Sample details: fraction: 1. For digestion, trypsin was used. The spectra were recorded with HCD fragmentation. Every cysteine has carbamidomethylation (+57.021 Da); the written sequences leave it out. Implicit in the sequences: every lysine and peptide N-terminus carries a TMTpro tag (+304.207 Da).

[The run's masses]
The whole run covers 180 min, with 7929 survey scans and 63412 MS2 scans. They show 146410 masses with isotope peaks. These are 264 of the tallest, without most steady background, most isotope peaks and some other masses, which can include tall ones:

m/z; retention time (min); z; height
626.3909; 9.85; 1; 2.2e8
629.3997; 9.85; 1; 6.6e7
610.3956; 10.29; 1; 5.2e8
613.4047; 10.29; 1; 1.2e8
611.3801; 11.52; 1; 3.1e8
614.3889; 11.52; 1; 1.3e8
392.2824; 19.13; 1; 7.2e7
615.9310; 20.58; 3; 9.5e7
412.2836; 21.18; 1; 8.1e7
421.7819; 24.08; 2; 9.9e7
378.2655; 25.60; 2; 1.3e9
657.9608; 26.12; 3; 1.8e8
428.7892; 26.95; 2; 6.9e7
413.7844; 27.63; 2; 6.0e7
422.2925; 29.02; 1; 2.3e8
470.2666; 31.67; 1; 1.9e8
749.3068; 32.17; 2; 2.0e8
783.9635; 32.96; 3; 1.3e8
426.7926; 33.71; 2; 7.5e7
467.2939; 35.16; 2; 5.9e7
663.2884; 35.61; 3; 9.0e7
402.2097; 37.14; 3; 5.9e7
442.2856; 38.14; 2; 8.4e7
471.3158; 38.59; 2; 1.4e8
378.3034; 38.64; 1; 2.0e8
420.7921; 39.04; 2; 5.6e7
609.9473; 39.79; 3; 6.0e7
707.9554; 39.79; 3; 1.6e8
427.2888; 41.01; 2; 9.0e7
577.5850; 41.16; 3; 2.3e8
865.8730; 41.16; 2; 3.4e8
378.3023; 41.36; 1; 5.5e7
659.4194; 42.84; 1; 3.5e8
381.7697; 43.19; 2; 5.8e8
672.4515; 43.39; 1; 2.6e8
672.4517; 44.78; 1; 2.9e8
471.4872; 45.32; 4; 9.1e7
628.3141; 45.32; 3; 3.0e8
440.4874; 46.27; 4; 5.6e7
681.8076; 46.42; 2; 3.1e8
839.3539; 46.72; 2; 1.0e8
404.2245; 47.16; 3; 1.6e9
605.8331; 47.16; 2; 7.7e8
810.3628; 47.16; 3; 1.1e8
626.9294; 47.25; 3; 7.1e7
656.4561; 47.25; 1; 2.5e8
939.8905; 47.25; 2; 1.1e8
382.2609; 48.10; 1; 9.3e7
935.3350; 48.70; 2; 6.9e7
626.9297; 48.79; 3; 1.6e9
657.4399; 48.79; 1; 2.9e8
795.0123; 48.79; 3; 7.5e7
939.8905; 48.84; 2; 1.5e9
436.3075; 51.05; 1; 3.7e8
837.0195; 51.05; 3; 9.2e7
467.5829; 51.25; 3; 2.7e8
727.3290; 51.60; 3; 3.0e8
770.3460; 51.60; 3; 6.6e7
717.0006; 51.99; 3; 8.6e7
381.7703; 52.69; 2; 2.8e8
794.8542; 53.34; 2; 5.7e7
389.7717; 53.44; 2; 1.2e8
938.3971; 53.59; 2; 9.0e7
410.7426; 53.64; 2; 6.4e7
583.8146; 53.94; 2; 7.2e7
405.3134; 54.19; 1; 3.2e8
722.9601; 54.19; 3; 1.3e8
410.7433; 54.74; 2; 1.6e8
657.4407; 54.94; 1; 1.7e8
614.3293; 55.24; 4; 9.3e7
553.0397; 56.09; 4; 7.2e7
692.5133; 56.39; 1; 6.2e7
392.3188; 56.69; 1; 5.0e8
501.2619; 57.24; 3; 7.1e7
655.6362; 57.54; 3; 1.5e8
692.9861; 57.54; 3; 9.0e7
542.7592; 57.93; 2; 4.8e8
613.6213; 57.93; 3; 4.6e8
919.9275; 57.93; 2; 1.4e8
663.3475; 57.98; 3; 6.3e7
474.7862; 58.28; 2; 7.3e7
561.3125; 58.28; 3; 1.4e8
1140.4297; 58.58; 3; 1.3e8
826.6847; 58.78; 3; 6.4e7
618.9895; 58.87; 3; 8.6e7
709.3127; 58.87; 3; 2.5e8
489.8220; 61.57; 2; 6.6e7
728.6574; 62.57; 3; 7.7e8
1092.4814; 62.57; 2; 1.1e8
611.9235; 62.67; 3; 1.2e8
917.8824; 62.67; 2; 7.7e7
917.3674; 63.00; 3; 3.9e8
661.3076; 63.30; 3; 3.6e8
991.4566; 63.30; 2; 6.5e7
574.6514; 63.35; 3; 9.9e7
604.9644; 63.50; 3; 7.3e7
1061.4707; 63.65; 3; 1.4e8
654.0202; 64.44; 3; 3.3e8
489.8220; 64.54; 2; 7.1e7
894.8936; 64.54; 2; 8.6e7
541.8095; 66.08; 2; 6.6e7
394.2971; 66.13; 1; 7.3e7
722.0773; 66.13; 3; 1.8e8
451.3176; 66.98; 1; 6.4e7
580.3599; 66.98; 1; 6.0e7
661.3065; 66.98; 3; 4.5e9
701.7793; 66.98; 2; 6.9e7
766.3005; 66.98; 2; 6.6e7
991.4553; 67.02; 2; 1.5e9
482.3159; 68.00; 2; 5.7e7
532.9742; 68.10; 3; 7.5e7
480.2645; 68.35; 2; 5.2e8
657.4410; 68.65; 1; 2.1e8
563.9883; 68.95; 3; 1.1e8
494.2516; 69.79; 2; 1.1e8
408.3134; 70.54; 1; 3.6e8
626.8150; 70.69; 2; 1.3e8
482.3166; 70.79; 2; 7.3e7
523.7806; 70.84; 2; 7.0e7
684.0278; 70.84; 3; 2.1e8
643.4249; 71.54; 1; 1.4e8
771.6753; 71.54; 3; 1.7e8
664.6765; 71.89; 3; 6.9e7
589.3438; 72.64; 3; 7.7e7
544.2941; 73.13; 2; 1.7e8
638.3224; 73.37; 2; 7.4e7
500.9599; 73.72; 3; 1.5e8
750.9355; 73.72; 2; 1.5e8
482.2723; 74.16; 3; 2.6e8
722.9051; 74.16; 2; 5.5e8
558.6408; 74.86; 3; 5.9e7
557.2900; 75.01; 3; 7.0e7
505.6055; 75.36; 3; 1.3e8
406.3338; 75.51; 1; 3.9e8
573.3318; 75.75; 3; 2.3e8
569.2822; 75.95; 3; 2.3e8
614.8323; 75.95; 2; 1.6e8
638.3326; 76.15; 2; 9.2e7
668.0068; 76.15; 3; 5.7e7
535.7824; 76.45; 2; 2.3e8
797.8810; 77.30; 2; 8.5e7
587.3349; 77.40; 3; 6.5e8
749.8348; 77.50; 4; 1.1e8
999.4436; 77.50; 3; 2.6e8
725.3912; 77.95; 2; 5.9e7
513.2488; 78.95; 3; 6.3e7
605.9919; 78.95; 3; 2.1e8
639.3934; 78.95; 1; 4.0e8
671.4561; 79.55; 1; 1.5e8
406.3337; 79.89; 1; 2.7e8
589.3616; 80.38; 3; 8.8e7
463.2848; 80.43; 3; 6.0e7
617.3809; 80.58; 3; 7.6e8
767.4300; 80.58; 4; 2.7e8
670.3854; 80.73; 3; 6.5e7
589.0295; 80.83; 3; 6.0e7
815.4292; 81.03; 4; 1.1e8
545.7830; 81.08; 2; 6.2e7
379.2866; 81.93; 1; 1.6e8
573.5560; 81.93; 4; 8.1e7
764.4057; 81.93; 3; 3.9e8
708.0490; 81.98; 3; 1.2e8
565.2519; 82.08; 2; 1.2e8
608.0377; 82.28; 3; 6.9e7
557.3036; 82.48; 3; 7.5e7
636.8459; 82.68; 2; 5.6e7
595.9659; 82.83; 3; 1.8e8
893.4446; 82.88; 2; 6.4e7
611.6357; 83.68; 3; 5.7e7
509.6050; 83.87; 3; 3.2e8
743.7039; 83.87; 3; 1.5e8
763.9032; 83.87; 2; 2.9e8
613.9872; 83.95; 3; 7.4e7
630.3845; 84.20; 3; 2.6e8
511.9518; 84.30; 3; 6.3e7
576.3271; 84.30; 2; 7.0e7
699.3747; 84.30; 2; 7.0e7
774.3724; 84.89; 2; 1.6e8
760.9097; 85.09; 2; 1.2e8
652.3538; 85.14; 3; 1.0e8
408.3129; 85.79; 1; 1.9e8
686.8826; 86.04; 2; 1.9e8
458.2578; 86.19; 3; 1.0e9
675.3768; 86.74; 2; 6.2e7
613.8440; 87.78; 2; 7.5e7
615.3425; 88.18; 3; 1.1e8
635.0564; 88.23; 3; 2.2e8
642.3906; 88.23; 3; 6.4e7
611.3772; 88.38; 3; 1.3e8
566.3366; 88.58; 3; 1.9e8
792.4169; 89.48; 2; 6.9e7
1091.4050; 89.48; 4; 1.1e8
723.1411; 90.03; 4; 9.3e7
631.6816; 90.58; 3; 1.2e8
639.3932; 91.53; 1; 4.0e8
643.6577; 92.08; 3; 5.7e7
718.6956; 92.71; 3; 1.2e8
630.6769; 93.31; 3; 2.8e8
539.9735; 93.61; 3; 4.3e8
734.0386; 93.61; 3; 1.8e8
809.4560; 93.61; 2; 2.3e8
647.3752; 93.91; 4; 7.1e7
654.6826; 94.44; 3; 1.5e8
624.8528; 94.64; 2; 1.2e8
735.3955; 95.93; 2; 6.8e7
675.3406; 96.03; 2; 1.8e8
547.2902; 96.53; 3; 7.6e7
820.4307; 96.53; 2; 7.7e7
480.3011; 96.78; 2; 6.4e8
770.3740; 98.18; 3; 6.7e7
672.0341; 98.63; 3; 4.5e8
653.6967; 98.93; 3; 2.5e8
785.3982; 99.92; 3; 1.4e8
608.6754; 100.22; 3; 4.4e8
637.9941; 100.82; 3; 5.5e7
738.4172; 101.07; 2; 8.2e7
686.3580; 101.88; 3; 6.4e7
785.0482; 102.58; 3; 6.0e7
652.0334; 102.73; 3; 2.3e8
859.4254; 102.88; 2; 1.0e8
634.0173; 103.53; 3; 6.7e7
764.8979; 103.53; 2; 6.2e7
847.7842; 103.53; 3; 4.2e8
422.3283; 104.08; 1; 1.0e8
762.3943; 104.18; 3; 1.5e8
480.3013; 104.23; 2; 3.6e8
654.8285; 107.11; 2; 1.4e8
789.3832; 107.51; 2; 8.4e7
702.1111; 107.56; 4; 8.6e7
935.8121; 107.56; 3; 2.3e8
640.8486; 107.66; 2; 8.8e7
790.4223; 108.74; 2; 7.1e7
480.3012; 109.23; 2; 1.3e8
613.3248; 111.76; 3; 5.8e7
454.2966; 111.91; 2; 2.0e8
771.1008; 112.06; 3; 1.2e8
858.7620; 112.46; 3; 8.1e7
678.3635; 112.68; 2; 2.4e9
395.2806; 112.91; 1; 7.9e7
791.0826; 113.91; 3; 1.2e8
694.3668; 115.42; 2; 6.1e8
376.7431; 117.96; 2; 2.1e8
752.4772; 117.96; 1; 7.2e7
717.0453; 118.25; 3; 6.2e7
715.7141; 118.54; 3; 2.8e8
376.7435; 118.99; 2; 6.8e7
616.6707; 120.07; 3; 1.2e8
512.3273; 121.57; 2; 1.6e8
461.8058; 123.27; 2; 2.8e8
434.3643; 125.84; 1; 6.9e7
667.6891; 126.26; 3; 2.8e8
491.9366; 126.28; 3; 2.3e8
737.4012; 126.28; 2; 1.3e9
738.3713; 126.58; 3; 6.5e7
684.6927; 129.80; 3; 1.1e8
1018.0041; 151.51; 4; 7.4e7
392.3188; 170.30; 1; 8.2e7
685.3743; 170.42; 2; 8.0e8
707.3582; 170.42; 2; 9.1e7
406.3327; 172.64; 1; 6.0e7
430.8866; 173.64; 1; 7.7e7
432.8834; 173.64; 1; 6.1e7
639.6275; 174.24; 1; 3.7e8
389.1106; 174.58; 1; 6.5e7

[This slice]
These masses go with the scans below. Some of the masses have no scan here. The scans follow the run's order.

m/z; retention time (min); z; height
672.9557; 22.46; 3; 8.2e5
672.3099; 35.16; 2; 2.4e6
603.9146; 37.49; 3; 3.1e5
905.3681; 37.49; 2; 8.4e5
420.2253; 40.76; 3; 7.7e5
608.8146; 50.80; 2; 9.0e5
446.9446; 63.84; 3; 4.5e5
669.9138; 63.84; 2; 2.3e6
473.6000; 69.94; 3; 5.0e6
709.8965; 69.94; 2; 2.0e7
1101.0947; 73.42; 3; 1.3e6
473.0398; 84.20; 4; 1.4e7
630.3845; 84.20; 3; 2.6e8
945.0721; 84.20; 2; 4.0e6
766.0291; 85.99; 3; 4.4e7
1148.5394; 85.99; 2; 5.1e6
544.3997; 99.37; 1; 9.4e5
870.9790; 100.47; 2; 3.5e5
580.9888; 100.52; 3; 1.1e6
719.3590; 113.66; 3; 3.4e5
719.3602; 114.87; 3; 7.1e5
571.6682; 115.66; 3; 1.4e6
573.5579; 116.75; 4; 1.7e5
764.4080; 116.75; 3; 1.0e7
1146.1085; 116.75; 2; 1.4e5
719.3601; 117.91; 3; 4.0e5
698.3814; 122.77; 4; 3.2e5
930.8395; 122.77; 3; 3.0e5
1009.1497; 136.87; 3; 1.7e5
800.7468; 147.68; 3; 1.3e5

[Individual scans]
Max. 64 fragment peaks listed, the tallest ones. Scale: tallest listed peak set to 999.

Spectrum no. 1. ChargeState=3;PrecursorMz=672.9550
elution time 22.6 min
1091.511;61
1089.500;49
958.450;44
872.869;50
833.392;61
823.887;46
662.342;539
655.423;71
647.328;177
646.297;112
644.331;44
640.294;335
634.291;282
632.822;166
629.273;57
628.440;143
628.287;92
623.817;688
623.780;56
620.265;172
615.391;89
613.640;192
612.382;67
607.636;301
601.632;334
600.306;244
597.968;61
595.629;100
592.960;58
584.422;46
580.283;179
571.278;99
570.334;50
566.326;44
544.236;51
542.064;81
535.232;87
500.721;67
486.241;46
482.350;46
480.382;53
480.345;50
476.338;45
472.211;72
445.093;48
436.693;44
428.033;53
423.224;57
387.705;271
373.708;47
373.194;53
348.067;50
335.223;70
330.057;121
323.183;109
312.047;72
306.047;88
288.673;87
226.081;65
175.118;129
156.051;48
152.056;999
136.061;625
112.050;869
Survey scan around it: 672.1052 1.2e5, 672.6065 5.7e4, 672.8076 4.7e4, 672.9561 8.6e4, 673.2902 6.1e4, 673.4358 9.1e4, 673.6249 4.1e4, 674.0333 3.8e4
Interpretation: RDS(ph)EAGSST(ph)PTTSTR (75%) or RDS(ph)EAGS(ph)STPTTSTR (15%) or RDS(ph)EAGSS(ph)TPTTSTR (10%)
The site of the modification is ambiguous.
Assigned peaks under the best match: y1 = 175.12; b2 2+ = 288.67; b3-H3PO4 2+ = 323.18; y7-H3PO4 2+ = 373.19; b4-H3PO4 2+ = 387.71; b5-H3PO4 2+ = 423.22; b4 2+ = 436.69; b5 2+ = 472.21; b6 2+ = 500.72; b7-H2O 2+ = 535.23; b7 2+ = 544.24; b9-H3PO4 2+ = 629.27; p-H3PO4 3+ = 640.29; y6-H2O = 644.33; y6 = 662.34

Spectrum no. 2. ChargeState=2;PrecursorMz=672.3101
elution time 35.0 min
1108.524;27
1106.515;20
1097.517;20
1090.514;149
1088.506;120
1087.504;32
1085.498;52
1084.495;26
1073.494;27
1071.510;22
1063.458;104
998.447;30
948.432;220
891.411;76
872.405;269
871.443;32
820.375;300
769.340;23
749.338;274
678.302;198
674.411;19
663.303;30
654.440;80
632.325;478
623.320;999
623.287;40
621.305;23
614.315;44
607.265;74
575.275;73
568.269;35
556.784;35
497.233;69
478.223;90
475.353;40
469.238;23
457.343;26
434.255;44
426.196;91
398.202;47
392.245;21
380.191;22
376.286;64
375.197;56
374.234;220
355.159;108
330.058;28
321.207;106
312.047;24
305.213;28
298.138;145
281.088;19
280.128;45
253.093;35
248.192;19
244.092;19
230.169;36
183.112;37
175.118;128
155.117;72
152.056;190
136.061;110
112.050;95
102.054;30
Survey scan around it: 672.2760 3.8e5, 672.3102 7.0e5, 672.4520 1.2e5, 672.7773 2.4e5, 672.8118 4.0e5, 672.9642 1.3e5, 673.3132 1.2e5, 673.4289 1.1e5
Interpretation: S(ph)PAEAEAER (55%) or other (45%)
Assigned peaks: imm(E) = 102.05; y1 = 175.12; internal-PAE-H2O = 280.13; internal-PAE = 298.14; whole tag = 305.21; y3 = 375.20; y5 = 575.28; p-H3PO4 2+ = 623.32; p-H2O 2+ = 663.30; b4 = 769.34; b6-H3PO4 = 871.44; y8 = 872.41

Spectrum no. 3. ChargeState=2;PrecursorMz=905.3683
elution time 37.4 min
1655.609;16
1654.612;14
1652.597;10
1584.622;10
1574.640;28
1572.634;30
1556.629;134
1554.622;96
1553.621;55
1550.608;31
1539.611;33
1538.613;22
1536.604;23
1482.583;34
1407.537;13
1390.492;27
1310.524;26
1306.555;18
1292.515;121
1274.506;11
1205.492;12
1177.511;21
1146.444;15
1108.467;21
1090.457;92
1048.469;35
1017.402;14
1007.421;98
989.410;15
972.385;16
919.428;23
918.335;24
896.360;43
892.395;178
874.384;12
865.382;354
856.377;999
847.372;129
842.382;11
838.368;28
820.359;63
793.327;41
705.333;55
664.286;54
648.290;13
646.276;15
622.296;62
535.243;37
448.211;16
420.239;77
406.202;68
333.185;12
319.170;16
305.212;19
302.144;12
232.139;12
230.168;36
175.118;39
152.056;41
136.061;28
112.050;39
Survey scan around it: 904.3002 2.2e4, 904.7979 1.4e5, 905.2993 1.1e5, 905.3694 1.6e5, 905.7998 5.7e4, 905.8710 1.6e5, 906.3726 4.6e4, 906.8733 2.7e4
Interpretation: DSDT(ph)DVEEESSGR (98%)
Assigned peaks: y1 = 175.12; y2 = 232.14; y3-NH3 = 302.14; whole tag = 305.21; y3 = 319.17; y4 = 406.20; b1 = 420.24; y5 = 535.24; b3 = 622.30; y6-H2O = 646.28; y6 = 664.29; b4-H3PO4 = 705.33; y7 = 793.33; b5-H3PO4 = 820.36; p-H3PO4 2+ = 856.38; y8-H2O = 874.38; y8 = 892.40; p-H2O 2+ = 896.36; b5 = 918.34; b6-H3PO4 = 919.43; y9-H2O = 989.41; y9 = 1007.42; b6 = 1017.40; b7-H3PO4 = 1048.47; y10-H3PO4 = 1090.46; b7 = 1146.44; b8-H3PO4 = 1177.51; y11-H3PO4 = 1205.49; y12-H3PO4 = 1292.52; b9-H3PO4 = 1306.56; y12 = 1390.49

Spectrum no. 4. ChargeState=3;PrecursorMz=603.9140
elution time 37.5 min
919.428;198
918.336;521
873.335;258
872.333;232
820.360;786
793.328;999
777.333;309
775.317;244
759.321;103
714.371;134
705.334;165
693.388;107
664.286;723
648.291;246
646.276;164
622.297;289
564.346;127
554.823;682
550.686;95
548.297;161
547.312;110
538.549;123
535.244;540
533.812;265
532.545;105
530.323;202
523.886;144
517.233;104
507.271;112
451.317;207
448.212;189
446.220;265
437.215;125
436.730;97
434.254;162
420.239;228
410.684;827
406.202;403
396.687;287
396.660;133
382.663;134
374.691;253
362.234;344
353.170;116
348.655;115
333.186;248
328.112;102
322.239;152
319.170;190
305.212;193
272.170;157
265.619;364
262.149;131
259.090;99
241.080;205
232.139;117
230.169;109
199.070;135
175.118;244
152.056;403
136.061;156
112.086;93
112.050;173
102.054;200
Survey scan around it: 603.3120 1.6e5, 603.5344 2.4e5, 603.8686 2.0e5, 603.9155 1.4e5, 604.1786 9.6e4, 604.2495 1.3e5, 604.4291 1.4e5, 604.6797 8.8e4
Same neutral mass as scan 3, in a different charge state and at about the same time. Recurring here: that scan's b5, y1, y2, y3, y4, y5, y6 and y7.
Interpretation: DSDT(ph)DVEEESSGR (99%)
Assigned peaks: imm(E) = 102.05; imm(R-NH3) = 112.09; y1 = 175.12; y2 = 232.14; whole tag = 305.21; y3 = 319.17; y4 = 406.20; b1 = 420.24; b2 = 507.27; y5-H2O = 517.23; y5 = 535.24; b3 = 622.30; y6-H2O = 646.28; y6 = 664.29; b4-H3PO4 = 705.33; y7-H2O = 775.32; y7 = 793.33; b5-H3PO4 = 820.36; b5 = 918.34; b6-H3PO4 = 919.43

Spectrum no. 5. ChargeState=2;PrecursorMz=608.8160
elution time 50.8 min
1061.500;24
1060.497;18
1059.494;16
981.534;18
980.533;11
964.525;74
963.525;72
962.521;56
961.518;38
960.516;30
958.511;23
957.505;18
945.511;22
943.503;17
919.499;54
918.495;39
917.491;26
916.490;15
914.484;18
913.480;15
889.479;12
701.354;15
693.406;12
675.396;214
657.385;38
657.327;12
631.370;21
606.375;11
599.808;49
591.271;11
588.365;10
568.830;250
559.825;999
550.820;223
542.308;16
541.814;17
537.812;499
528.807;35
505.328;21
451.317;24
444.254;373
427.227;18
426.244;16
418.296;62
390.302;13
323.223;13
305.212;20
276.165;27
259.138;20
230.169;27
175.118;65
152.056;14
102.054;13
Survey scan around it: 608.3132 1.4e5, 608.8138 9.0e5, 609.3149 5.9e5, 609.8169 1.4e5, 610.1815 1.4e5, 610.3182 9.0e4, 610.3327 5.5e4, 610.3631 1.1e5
Interpretation: LSTS(ph)PATR (99%)
Assigned peaks: y1 = 175.12; y2-NH3 = 259.14; y2 = 276.17; whole tag = 305.21; a1 = 390.30; b1 = 418.30; y4-H2O = 426.24; y4-NH3 = 427.23; y4 = 444.25; b2 = 505.33; p-H3PO4 2+ = 559.83; b3-H2O = 588.37; p-H2O 2+ = 599.81; b3 = 606.38; b4-H3PO4 = 675.40; y7-H3PO4 = 701.35

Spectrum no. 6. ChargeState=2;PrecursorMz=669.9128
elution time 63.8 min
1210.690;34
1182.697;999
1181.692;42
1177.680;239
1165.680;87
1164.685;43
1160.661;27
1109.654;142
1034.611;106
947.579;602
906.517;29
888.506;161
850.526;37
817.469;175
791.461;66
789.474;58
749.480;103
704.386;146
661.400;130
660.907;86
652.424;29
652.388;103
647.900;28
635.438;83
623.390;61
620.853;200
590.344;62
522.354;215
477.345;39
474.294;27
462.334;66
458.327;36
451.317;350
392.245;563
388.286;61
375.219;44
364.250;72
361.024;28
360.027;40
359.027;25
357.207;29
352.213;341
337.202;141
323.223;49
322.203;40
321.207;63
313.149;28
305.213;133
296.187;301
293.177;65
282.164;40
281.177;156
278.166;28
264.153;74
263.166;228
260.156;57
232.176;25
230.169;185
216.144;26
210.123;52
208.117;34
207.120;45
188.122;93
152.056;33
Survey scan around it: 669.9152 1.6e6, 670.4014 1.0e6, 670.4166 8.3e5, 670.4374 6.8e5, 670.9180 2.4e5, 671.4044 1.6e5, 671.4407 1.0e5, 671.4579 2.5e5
Interpretation: SPTNLAK (98%)
Assigned peaks: whole tag = 305.21; internal-PTN = 313.15; a1 = 364.25; b1 = 392.25; y1 = 451.32; y6 2+ = 474.29; y2 = 522.35; b3 = 590.34; y3 = 635.44; p-H2O 2+ = 660.91; p-NH3 2+ = 661.40; b4 = 704.39; y4 = 749.48; a5 = 789.47; b5 = 817.47; y5 = 850.53; b6 = 888.51; y6 = 947.58

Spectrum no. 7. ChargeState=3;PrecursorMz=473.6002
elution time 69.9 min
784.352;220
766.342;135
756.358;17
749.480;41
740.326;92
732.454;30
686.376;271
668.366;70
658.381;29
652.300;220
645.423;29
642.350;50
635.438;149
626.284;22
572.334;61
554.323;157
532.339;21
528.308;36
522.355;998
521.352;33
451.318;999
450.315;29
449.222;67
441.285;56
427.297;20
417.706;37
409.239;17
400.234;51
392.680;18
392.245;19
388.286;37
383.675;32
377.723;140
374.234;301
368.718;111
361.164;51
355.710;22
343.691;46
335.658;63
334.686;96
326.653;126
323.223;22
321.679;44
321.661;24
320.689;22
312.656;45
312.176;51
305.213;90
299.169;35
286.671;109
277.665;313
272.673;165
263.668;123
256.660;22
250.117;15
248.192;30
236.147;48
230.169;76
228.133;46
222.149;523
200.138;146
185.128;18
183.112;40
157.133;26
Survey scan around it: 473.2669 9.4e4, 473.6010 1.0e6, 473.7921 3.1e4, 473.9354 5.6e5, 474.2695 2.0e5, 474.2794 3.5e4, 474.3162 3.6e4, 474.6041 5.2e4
Compared with scan 6, the neutral mass is about 79.97 Da heavier. The peaks in common include that scan's y1, y2, y3 and y4. Moved by the same mass: scan 6's b4 to 784.35.
Interpretation: S(ph)PTNLAK (99%)
Assigned peaks: internal-LA-CO = 157.13; internal-LA = 185.13; internal-NL-CO = 200.14; internal-NL = 228.13; internal-NLA = 299.17; whole tag = 305.21; y1 = 451.32; y2 = 522.36; b3-H3PO4 = 572.33; y3 = 635.44; b3-H2O = 652.30; b4-H3PO4 = 686.38; y4-NH3 = 732.45; y4 = 749.48; a4 = 756.36; b4-H2O = 766.34; b4 = 784.35

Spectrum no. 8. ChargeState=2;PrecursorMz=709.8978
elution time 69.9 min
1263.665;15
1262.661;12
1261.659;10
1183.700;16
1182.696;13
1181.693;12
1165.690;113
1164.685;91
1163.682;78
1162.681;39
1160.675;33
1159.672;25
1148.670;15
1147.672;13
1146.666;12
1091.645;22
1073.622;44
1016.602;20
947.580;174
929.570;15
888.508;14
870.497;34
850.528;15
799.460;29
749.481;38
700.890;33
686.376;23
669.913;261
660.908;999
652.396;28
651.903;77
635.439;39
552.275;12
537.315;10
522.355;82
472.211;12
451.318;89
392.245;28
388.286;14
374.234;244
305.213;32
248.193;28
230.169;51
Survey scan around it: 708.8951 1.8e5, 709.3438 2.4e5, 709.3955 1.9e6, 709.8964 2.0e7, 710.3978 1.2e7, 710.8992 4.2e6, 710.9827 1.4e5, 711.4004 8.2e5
The same neutral mass as scan 7, in a different charge state and at about the same time. Recurring here: scan 7's y1, y2, y3 and y4.
Interpretation: S(ph)PTNLAK (99%)
Assigned peaks: whole tag = 305.21; y1 = 451.32; b1 = 472.21; y2 = 522.36; y3 = 635.44; p-H3PO4 2+ = 660.91; b4-H3PO4 = 686.38; p-H2O 2+ = 700.89; y4 = 749.48; b5-H3PO4 = 799.46; y5 = 850.53; b6-H3PO4 = 870.50; y6-H2O = 929.57; y6 = 947.58

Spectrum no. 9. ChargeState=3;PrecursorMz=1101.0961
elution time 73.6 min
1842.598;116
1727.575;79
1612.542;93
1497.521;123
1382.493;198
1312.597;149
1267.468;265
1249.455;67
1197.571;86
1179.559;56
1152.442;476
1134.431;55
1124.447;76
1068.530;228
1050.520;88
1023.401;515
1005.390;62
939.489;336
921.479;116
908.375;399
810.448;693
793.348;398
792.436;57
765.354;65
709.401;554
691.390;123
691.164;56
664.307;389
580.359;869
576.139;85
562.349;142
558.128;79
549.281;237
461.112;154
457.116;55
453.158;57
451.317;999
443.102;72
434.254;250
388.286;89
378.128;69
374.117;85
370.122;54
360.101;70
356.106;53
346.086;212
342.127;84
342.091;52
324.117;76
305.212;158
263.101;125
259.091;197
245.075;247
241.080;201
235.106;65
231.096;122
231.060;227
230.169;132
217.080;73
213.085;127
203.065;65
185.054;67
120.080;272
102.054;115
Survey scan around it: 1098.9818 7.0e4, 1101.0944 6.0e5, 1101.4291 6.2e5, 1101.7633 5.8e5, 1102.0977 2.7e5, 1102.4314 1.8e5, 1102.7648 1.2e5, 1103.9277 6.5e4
Interpretation: EDDEDDEDDDDDDFDEEETEEK (99%)
Assigned peaks: imm(E) = 102.05; imm(F) = 120.08; internal-DD-CO = 203.07; internal-ET-H2O = 213.09; internal-DE-CO = 217.08; internal-DD = 231.06; internal-ET = 231.10; internal-DF-CO = 235.11; internal-EE-H2O = 241.08; internal-DE = 245.08; internal-EE = 259.09; internal-DF = 263.10; whole tag = 305.21; internal-DDE-H2O = 342.09; internal-DDD = 346.09; internal-DEE-H2O = 356.11; internal-DDE = 360.10; internal-DEE = 374.12; internal-DDF = 378.13; b1 = 434.25; y1 = 451.32; internal-DDDD = 461.11; b2 = 549.28; y2-H2O = 562.35; y2 = 580.36; b3 = 664.31; y3-H2O = 691.39; y3 = 709.40; a4 = 765.35; y4-H2O = 792.44; b4 = 793.35; y4 = 810.45; b5 = 908.38; y5-H2O = 921.48; y5 = 939.49; b6-H2O = 1005.39; b6 = 1023.40; y6-H2O = 1050.52; y6 = 1068.53; a7 = 1124.45; b7-H2O = 1134.43; b7 = 1152.44; y7-H2O = 1179.56; y7 = 1197.57; b8-H2O = 1249.46; b8 = 1267.47; y8 = 1312.60; b9 = 1382.49; b10 = 1497.52; b11 = 1612.54; b12 = 1727.58; b13 = 1842.60

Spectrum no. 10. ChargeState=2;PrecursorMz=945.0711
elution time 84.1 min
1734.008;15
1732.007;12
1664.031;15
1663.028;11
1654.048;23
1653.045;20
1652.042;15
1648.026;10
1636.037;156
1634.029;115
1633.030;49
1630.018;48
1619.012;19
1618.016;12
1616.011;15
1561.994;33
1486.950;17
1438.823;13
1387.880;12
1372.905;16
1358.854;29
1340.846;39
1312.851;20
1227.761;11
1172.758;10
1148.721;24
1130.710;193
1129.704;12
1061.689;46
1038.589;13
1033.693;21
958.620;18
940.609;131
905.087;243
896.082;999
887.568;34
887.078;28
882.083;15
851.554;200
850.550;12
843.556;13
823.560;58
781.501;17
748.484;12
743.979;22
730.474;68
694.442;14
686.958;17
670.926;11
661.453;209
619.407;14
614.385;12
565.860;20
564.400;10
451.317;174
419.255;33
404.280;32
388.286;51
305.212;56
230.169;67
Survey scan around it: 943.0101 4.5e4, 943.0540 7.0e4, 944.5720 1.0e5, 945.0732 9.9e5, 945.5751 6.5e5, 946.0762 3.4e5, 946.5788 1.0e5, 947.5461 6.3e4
Interpretation: NKPLS(ph)PIK (99%)
Assigned peaks: whole tag = 305.21; b1 = 419.26; y1 = 451.32; y2 = 564.40; b5-H3PO4 2+ = 565.86; b6-H3PO4 2+ = 614.39; y3 = 661.45; b7-H3PO4 2+ = 670.93; y7-H3PO4 2+ = 686.96; y4-H3PO4 = 730.47; a2 = 823.56; y5-H3PO4 = 843.56; b2 = 851.55; p-H3PO4 2+ = 896.08; y6-H3PO4 = 940.61; a4 = 1033.69; y6 = 1038.59; b4 = 1061.69; b5-H3PO4 = 1130.71; b6-H3PO4 = 1227.76; b7-H3PO4 = 1340.85; y7-H3PO4 = 1372.91; b7 = 1438.82

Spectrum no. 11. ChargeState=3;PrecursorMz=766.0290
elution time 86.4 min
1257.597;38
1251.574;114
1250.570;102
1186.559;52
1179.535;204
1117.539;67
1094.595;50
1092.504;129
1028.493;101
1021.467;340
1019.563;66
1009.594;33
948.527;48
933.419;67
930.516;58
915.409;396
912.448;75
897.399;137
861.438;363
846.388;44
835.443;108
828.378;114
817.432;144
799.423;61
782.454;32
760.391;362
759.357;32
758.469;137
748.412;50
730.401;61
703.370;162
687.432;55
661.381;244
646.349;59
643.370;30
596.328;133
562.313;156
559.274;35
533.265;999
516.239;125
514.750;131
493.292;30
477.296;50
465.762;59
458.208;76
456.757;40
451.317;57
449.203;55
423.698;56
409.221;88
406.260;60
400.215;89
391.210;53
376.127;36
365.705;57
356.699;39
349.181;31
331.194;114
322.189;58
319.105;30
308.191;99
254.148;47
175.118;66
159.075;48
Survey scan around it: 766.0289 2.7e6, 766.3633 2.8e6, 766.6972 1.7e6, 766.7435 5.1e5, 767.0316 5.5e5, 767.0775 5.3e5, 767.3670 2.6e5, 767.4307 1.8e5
Interpretation: TSS(ph)VSSLASACTGGIPSSSR (90%) or TS(ph)SVSSLASACTGGIPSSSR (5%)
The site of the modification is ambiguous.
Assigned peaks under the best match: internal-AS = 159.08; y1 = 175.12; internal-SAC = 319.11; y3 = 349.18; internal-CTGG = 376.13; b1 = 406.26; b2 = 493.29; y5-NH3 = 516.24; y5 = 533.27; b3-H3PO4 = 562.31; y6 = 646.35; b4-H3PO4 = 661.38; y7 = 703.37; b5-H3PO4 = 748.41; b4 = 759.36; y8 = 760.39; b5-H2O = 828.38; b6-H3PO4 = 835.44; b5 = 846.39; y9 = 861.44; b6-H2O = 915.41; b6 = 933.42; b7-H3PO4 = 948.53; b8-H3PO4 = 1019.56; y10 = 1021.47; b7-H2O = 1028.49; y11 = 1092.50; b8 = 1117.54; y12 = 1179.54; b9-H2O = 1186.56; y13 = 1250.57; y13 isotope = 1251.57; b10-H2O = 1257.60

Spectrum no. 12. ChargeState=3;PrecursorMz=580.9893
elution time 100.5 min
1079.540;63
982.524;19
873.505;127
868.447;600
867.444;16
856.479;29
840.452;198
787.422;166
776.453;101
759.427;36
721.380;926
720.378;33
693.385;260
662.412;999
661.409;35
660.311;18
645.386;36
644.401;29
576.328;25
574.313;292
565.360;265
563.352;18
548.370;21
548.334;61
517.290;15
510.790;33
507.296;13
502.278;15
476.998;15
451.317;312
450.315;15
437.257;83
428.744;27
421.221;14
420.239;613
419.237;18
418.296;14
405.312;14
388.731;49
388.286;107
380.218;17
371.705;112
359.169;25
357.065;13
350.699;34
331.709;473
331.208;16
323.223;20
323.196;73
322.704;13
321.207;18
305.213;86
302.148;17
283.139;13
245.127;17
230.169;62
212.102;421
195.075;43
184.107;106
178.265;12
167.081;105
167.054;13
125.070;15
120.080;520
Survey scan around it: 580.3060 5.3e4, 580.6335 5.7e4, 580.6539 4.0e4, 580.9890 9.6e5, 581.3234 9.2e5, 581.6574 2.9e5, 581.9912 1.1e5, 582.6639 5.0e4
Interpretation: DPGFFPNPNK (99%)
Assigned peaks: imm(F) = 120.08; internal-PN-CO = 184.11; internal-PN = 212.10; internal-FP = 245.13; internal-PGF = 302.15; whole tag = 305.21; y3-NH3 2+ = 323.20; y3 2+ = 331.71; internal-FPN = 359.17; y4-NH3 2+ = 380.22; y4 2+ = 388.73; b1 = 420.24; y5-NH3 2+ = 428.74; y5 2+ = 437.26; y1 = 451.32; y6-NH3 2+ = 502.28; y6 2+ = 510.79; b2 = 517.29; y2-NH3 = 548.33; y2 = 565.36; b3 = 574.31; y3-H2O = 644.40; y3-NH3 = 645.39; internal-PGFFPN = 660.31; y3 = 662.41; a4 = 693.39; b4 = 721.38; y4-NH3 = 759.43; y4 = 776.45; a5 = 840.45; y5-NH3 = 856.48; b5 = 868.45; y5 = 873.51; b7 = 1079.54

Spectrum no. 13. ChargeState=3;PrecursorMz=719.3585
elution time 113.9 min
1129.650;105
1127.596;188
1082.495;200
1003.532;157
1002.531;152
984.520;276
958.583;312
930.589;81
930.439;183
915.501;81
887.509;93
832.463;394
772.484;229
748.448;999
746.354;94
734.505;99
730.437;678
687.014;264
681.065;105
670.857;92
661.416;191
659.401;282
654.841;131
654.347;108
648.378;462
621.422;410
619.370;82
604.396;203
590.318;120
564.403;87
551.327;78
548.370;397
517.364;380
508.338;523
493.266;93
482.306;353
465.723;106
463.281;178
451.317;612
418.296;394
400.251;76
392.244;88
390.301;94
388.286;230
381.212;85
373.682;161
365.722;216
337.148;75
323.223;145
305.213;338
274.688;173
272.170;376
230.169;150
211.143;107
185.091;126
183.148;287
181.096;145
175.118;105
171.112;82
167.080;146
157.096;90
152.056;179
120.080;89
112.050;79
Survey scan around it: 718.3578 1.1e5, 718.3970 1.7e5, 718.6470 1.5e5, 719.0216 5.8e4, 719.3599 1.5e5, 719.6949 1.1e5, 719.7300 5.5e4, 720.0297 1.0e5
Interpretation: IVSGSPIST(ph)PSPS(ph)PLPR (75%) or IVSGSPIS(ph)TPSPS(ph)PLPR (25%)
The site of the modification is ambiguous.
Assigned peaks under the best match: internal-SP-CO = 157.10; internal-SP-H2O = 167.08; y1 = 175.12; internal-PI-CO = 183.15; internal-SP = 185.09; internal-PI = 211.14; y2 = 272.17; whole tag = 305.21; y6 2+ = 373.68; a1 = 390.30; b1 = 418.30; y8 2+ = 465.72; y4 = 482.31; b2 = 517.36; y5-H3PO4 = 551.33; b3 = 604.40; y6-H3PO4 = 648.38; b4 = 661.42; b5-H2O = 730.44; y6 = 746.35; b5 = 748.45; y8-H3PO4 = 832.46; y8 = 930.44; a7 = 930.59; b7 = 958.58

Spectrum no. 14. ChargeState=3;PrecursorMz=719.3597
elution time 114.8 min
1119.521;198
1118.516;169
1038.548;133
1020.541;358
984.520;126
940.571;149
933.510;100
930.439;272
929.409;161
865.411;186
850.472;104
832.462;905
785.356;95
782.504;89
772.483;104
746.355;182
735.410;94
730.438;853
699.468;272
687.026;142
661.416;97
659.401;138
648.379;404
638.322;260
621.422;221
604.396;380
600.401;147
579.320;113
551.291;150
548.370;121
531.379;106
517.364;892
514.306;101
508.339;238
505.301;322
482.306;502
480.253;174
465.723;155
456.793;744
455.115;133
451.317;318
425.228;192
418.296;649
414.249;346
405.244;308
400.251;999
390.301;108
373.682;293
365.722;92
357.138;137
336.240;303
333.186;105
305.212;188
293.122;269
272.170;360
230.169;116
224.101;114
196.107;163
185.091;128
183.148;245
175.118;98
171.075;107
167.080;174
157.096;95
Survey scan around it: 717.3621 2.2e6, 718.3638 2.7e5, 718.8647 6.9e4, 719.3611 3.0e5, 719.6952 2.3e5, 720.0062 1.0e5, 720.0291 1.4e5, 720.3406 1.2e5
Interpretation: IVSGS(ph)PISTPSPS(ph)PLPR (99%)
Assigned peaks: internal-PS-CO = 157.10; internal-PS-H2O = 167.08; y1 = 175.12; internal-PS = 185.09; y2 = 272.17; whole tag = 305.21; y6 2+ = 373.68; a1 = 390.30; b1 = 418.30; y8 2+ = 465.72; y4 = 482.31; b2 = 517.36; b3 = 604.40; y6-H3PO4 = 648.38; b4 = 661.42; b5-H3PO4 = 730.44; y7-H3PO4 = 735.41; y6 = 746.36; y8-H3PO4 = 832.46; y8 = 930.44; y9-H3PO4 = 933.51; b7-H3PO4 = 940.57; b7-H2O = 1020.54; b7 = 1038.55; y10 = 1118.52; y10 isotope = 1119.52

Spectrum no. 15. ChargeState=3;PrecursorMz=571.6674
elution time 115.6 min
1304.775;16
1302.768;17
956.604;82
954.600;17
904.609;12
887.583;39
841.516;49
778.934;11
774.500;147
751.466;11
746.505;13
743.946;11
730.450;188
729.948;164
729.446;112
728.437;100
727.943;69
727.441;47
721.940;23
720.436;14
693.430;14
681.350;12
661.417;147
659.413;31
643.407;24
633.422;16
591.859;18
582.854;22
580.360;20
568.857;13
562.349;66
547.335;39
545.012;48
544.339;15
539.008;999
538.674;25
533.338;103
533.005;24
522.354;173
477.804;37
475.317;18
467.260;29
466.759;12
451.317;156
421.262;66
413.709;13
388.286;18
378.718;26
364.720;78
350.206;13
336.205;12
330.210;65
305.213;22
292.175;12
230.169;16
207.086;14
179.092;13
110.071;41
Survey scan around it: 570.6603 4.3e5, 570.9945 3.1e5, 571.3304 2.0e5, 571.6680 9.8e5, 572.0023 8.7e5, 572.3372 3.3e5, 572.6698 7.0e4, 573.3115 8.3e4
Interpretation: GLSVLLS(ph)HAK (99%)
Assigned peaks: imm(H) = 110.07; whole tag = 305.21; y3 2+ = 330.21; y4-H3PO4 2+ = 364.72; y4 2+ = 413.71; y5-H3PO4 2+ = 421.26; y1 = 451.32; b2 = 475.32; y6-H3PO4 2+ = 477.80; y2 = 522.35; p-H3PO4 3+ = 539.01; b3-H2O = 544.34; b8-H3PO4 2+ = 547.34; b3 = 562.35; b9-H3PO4 2+ = 582.85; a4 = 633.42; b4-H2O = 643.41; y3 = 659.41; b4 = 661.42; y4-H3PO4 = 728.44; a5 = 746.51; b5 = 774.50; y5-H3PO4 = 841.52; b6 = 887.58; y6-H3PO4 = 954.60; b7-H3PO4 = 956.60

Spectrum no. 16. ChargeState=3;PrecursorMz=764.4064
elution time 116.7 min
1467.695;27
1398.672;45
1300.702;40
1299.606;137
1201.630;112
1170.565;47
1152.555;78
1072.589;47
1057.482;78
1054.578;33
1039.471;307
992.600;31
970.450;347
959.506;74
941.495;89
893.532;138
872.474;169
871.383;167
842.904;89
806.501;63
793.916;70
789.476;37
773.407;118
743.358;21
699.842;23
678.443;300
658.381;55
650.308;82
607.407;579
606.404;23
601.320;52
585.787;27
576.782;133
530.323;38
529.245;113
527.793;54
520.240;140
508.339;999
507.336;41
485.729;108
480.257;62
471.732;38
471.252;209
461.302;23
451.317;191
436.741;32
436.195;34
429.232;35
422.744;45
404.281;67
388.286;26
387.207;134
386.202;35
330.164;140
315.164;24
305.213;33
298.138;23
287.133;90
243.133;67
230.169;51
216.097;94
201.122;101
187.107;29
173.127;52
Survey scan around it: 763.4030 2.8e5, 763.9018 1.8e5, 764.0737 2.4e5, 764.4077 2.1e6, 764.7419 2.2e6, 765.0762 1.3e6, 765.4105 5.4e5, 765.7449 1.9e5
Interpretation: VGS(ph)QDVSLEVSQAVGK (99%)
Assigned peaks: internal-SL-CO = 173.13; internal-VS = 187.11; internal-SL = 201.12; internal-SQ = 216.10; internal-LE = 243.13; internal-SQA = 287.13; whole tag = 305.21; internal-VSQ = 315.16; internal-SLE = 330.16; internal-VSQA = 386.20; b1 = 404.28; internal-VSLE = 429.23; y1 = 451.32; b2 = 461.30; y2 = 508.34; b3-H3PO4 = 530.32; y3 = 607.41; b4-H3PO4 = 658.38; y4 = 678.44; b5-H3PO4 = 773.41; y5-NH3 = 789.48; y5 = 806.50; b5 = 871.38; b6-H3PO4 = 872.47; y6 = 893.53; b7-H3PO4 = 959.51; b6 = 970.45; y7 = 992.60; b7-H2O = 1039.47; b7 = 1057.48; b8-H3PO4 = 1072.59; b8-H2O = 1152.56; b8 = 1170.57; b9-H3PO4 = 1201.63; b9 = 1299.61; b10-H3PO4 = 1300.70; b10 = 1398.67; b11-H2O = 1467.70

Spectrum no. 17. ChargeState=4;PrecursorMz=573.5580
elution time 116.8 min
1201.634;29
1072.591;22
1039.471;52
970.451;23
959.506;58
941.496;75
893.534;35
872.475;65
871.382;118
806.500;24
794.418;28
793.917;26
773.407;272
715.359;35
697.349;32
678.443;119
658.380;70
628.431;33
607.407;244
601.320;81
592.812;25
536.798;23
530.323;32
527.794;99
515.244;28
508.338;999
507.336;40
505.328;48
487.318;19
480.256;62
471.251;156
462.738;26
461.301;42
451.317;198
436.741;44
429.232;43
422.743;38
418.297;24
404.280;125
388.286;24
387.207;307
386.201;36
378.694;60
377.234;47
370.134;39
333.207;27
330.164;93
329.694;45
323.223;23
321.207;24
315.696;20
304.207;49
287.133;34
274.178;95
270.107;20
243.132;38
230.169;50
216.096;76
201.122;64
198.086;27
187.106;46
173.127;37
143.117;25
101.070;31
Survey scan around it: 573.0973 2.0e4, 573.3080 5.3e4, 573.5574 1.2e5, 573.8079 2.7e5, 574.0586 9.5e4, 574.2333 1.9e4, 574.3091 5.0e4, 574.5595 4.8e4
The same neutral mass as scan 16, in a different charge state and at about the same time. The peaks in common include that scan's b5, b6, y1, y2, y3, y4, y5 and y6.
Interpretation: VGS(ph)QDVSLEVSQAVGK (98%)
Assigned peaks: imm(Q) = 101.07; internal-SL-CO = 173.13; internal-VS = 187.11; internal-SQ-H2O = 198.09; internal-SL = 201.12; internal-SQ = 216.10; internal-LE = 243.13; internal-SQA = 287.13; y3 2+ = 304.21; internal-SLE = 330.16; internal-VSQA = 386.20; b1 = 404.28; internal-VSLE = 429.23; y1 = 451.32; b2 = 461.30; y2 = 508.34; b3-H3PO4 = 530.32; y3 = 607.41; b4-H3PO4 = 658.38; y4 = 678.44; b5-H3PO4 = 773.41; y5 = 806.50; b5 = 871.38; b6-H3PO4 = 872.48; y6 = 893.53; b7-H3PO4 = 959.51; b6 = 970.45; b7-H2O = 1039.47; b8-H3PO4 = 1072.59; b9-H3PO4 = 1201.63

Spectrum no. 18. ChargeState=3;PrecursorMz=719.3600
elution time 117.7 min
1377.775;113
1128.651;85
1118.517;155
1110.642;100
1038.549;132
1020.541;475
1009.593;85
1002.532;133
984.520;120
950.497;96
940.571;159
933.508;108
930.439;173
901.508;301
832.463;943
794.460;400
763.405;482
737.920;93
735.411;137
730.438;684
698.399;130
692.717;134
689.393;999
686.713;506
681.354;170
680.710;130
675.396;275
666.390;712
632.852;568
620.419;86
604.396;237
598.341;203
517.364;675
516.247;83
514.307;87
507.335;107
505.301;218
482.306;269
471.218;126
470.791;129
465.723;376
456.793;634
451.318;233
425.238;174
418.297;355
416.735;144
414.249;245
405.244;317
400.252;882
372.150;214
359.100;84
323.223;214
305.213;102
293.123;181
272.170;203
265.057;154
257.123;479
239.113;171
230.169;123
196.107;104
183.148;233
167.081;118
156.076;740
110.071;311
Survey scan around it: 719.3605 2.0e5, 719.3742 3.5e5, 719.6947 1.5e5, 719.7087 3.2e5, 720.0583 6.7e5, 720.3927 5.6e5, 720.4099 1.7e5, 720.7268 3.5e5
The same precursor as scan 14, but 3 min later. A modification may sit on another residue here, which would move the fragments between the two sites. Recurring here: that scan's b2, b3, b7, y2, y4, y8, y8 2+ and y10.
Interpretation: IVSGS(ph)PISTPS(ph)PSPLPR (95%)
Assigned peaks: y2 = 272.17; whole tag = 305.21; y8-H3PO4 2+ = 416.74; b1 = 418.30; y8 2+ = 465.72; y4 = 482.31; y9 2+ = 516.25; b2 = 517.36; b3 = 604.40; y6 = 666.39; b5-H3PO4 = 730.44; y7-H3PO4 = 735.41; y8-H3PO4 = 832.46; y8 = 930.44; y9-H3PO4 = 933.51; b7-H3PO4 = 940.57; b7-H2O = 1020.54; b7 = 1038.55; y10 = 1118.52; b9-H3PO4 = 1128.65

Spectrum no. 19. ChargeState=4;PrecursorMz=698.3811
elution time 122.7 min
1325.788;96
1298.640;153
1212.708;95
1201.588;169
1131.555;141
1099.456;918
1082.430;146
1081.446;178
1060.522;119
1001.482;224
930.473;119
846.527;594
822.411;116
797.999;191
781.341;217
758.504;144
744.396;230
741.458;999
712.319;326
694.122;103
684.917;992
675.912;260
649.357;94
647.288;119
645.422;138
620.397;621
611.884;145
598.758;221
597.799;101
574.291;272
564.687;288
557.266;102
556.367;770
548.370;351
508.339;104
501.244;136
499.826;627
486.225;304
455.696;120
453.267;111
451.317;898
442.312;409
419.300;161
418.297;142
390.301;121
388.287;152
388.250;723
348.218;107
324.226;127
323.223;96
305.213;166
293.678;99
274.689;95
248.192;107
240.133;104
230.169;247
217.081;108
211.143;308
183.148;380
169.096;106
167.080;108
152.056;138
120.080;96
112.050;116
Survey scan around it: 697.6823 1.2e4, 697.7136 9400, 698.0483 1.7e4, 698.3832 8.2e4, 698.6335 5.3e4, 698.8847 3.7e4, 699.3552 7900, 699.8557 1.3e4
Interpretation: T(ph)PESEGNPLLEQLDKK (99%)
Assigned peaks: internal-PL-CO = 183.15; internal-PL = 211.14; internal-ES = 217.08; whole tag = 305.21; internal-PLL = 324.23; y2 2+ = 442.31; y1 = 451.32; internal-PLLE = 453.27; b1 = 486.23; y3 2+ = 499.83; y4 2+ = 556.37; y9 3+ = 564.69; y5-NH3 2+ = 611.88; y5 2+ = 620.40; y6-H2O 2+ = 675.91; y6 2+ = 684.92; p-NH3 4+ = 694.12; b3 = 712.32; y7 2+ = 741.46; b4-H2O = 781.34; y8 2+ = 798.00; y9 2+ = 846.53; b7-H3PO4 = 1001.48; b7-H2O = 1081.45; b7-NH3 = 1082.43; b7 = 1099.46

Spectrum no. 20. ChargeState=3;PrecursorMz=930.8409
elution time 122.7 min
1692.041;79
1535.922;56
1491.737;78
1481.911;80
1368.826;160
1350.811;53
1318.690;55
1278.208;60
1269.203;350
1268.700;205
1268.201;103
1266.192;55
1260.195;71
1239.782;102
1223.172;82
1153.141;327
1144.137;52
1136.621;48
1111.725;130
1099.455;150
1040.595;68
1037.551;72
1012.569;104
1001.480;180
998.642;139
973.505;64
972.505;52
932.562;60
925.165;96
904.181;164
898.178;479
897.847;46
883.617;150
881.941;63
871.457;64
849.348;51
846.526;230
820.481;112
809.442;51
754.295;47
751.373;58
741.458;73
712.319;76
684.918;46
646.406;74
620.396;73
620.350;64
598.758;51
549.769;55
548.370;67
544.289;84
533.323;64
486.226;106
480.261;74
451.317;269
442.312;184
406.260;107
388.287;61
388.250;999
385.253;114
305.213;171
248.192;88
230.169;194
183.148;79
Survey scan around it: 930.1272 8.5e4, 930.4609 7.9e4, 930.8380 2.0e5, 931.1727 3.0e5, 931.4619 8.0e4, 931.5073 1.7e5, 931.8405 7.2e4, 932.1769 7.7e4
The same neutral mass as scan 19, at another charge and at about the same time. Recurring here: scan 19's b3, b7, y1, y2 2+, y5 2+, y6 2+, y7 2+ and y9 2+.
Interpretation: T(ph)PESEGNPLLEQLDKK (98%)
Assigned peaks: whole tag = 305.21; y2 2+ = 442.31; y1 = 451.32; b1 = 486.23; y5 2+ = 620.40; y6 2+ = 684.92; b3 = 712.32; y7 2+ = 741.46; y9 2+ = 846.53; y2 = 883.62; p-H3PO4 3+ = 898.18; p-NH3 3+ = 925.17; y3 = 998.64; b7-H3PO4 = 1001.48; b7 = 1099.46; y4 = 1111.73; y15-H2O 2+ = 1144.14; y15 2+ = 1153.14; y5 = 1239.78; y6-H2O = 1350.81; y6 = 1368.83; y7 = 1481.91; y9 = 1692.04

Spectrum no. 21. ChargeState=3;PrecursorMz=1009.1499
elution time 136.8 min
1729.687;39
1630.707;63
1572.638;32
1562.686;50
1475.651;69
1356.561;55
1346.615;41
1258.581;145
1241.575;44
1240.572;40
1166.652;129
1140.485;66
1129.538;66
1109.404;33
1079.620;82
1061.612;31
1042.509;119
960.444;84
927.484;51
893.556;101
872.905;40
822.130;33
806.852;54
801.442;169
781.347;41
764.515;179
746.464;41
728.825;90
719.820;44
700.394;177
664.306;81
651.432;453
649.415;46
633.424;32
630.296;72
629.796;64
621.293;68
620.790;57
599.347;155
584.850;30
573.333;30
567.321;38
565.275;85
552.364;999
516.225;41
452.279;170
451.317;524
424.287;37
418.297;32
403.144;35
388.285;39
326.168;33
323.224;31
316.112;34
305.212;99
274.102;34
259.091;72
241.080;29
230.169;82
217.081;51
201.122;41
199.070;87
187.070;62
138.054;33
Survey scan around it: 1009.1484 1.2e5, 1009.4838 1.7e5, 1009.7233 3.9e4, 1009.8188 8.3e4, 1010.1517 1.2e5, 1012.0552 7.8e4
Interpretation: FFTTGS(ph)DSESESSLSGEELVTK (95%)
Assigned peaks: internal-GE = 187.07; internal-SE-H2O = 199.07; internal-SL = 201.12; internal-SE = 217.08; internal-EE-H2O = 241.08; internal-EE = 259.09; internal-SGE = 274.10; whole tag = 305.21; internal-GEE = 316.11; internal-SGEE = 403.14; a1 = 424.29; y1 = 451.32; b1 = 452.28; y2 = 552.36; b2 = 599.35; y3-H2O = 633.42; y3 = 651.43; b3 = 700.39; y4 = 764.52; b4 = 801.44; y5 = 893.56; b6-H3PO4 = 927.48; b7-H3PO4 = 1042.51; y7-H2O = 1061.61; y7 = 1079.62; b8-H3PO4 = 1129.54; b7 = 1140.49; y8 = 1166.65; b9-H3PO4 = 1258.58; b9 = 1356.56; b11 = 1572.64

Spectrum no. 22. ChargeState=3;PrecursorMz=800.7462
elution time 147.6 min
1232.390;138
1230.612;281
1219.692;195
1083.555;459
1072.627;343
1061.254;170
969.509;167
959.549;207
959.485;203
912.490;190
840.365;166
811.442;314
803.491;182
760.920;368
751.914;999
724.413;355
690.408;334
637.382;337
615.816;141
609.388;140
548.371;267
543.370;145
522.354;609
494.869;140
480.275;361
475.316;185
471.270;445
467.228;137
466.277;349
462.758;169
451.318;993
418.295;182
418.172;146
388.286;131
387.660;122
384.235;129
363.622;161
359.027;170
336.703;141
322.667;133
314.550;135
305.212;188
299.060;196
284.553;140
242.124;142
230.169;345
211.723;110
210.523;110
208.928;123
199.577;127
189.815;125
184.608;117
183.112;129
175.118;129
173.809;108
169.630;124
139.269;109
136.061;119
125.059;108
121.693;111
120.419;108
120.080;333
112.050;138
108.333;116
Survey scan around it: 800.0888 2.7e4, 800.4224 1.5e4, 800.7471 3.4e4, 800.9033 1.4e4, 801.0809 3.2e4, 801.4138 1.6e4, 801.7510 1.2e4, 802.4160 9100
Interpretation: LGNTIS(ph)SLFGGGTSSDAK (60%) or LGNTISS(ph)LFGGGTSSDAK (35%)
The site of the modification is ambiguous.
Assigned peaks under the best match: imm(F) = 120.08; whole tag = 305.21; b1 = 418.30; y1 = 451.32; b2 = 475.32; y2 = 522.35; y10 2+ = 615.82; y3 = 637.38; b4 = 690.41; y4 = 724.41; b5 = 803.49; y5 = 811.44; y6 = 912.49; b7-H3PO4 = 959.55; y7 = 969.51; b8-H3PO4 = 1072.63; y9 = 1083.56; b9-H3PO4 = 1219.69; y10 = 1230.61

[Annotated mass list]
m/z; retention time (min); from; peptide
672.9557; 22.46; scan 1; RDS(ph)EAGSST(ph)PTTSTR (site uncertain)
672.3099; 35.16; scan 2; S(ph)PAEAEAER (uncertain)
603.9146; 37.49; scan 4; DSDT(ph)DVEEESSGR
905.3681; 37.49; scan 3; DSDT(ph)DVEEESSGR
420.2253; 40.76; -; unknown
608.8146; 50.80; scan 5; LSTS(ph)PATR
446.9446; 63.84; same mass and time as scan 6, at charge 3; SPTNLAK
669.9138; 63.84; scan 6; SPTNLAK
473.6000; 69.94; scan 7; S(ph)PTNLAK
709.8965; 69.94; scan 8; S(ph)PTNLAK
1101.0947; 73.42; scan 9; EDDEDDEDDDDDDFDEEETEEK
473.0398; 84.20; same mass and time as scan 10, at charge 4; NKPLS(ph)PIK
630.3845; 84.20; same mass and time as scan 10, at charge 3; NKPLS(ph)PIK
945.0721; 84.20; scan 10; NKPLS(ph)PIK
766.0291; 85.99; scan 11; TSS(ph)VSSLASACTGGIPSSSR (site uncertain)
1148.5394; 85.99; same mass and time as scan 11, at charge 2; TSS(ph)VSSLASACTGGIPSSSR (site uncertain)
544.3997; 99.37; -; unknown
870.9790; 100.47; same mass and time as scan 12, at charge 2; DPGFFPNPNK
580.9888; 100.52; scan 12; DPGFFPNPNK
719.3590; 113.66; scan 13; IVSGSPIST(ph)PSPS(ph)PLPR (site uncertain)
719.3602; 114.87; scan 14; IVSGS(ph)PISTPSPS(ph)PLPR
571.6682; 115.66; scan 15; GLSVLLS(ph)HAK
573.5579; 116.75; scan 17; VGS(ph)QDVSLEVSQAVGK
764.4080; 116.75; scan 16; VGS(ph)QDVSLEVSQAVGK
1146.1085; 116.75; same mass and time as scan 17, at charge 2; VGS(ph)QDVSLEVSQAVGK
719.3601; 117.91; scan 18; IVSGS(ph)PISTPS(ph)PSPLPR
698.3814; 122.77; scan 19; T(ph)PESEGNPLLEQLDKK
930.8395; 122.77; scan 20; T(ph)PESEGNPLLEQLDKK
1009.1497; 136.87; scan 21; FFTTGS(ph)DSESESSLSGEELVTK
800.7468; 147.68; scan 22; LGNTIS(ph)SLFGGGTSSDAK (site uncertain)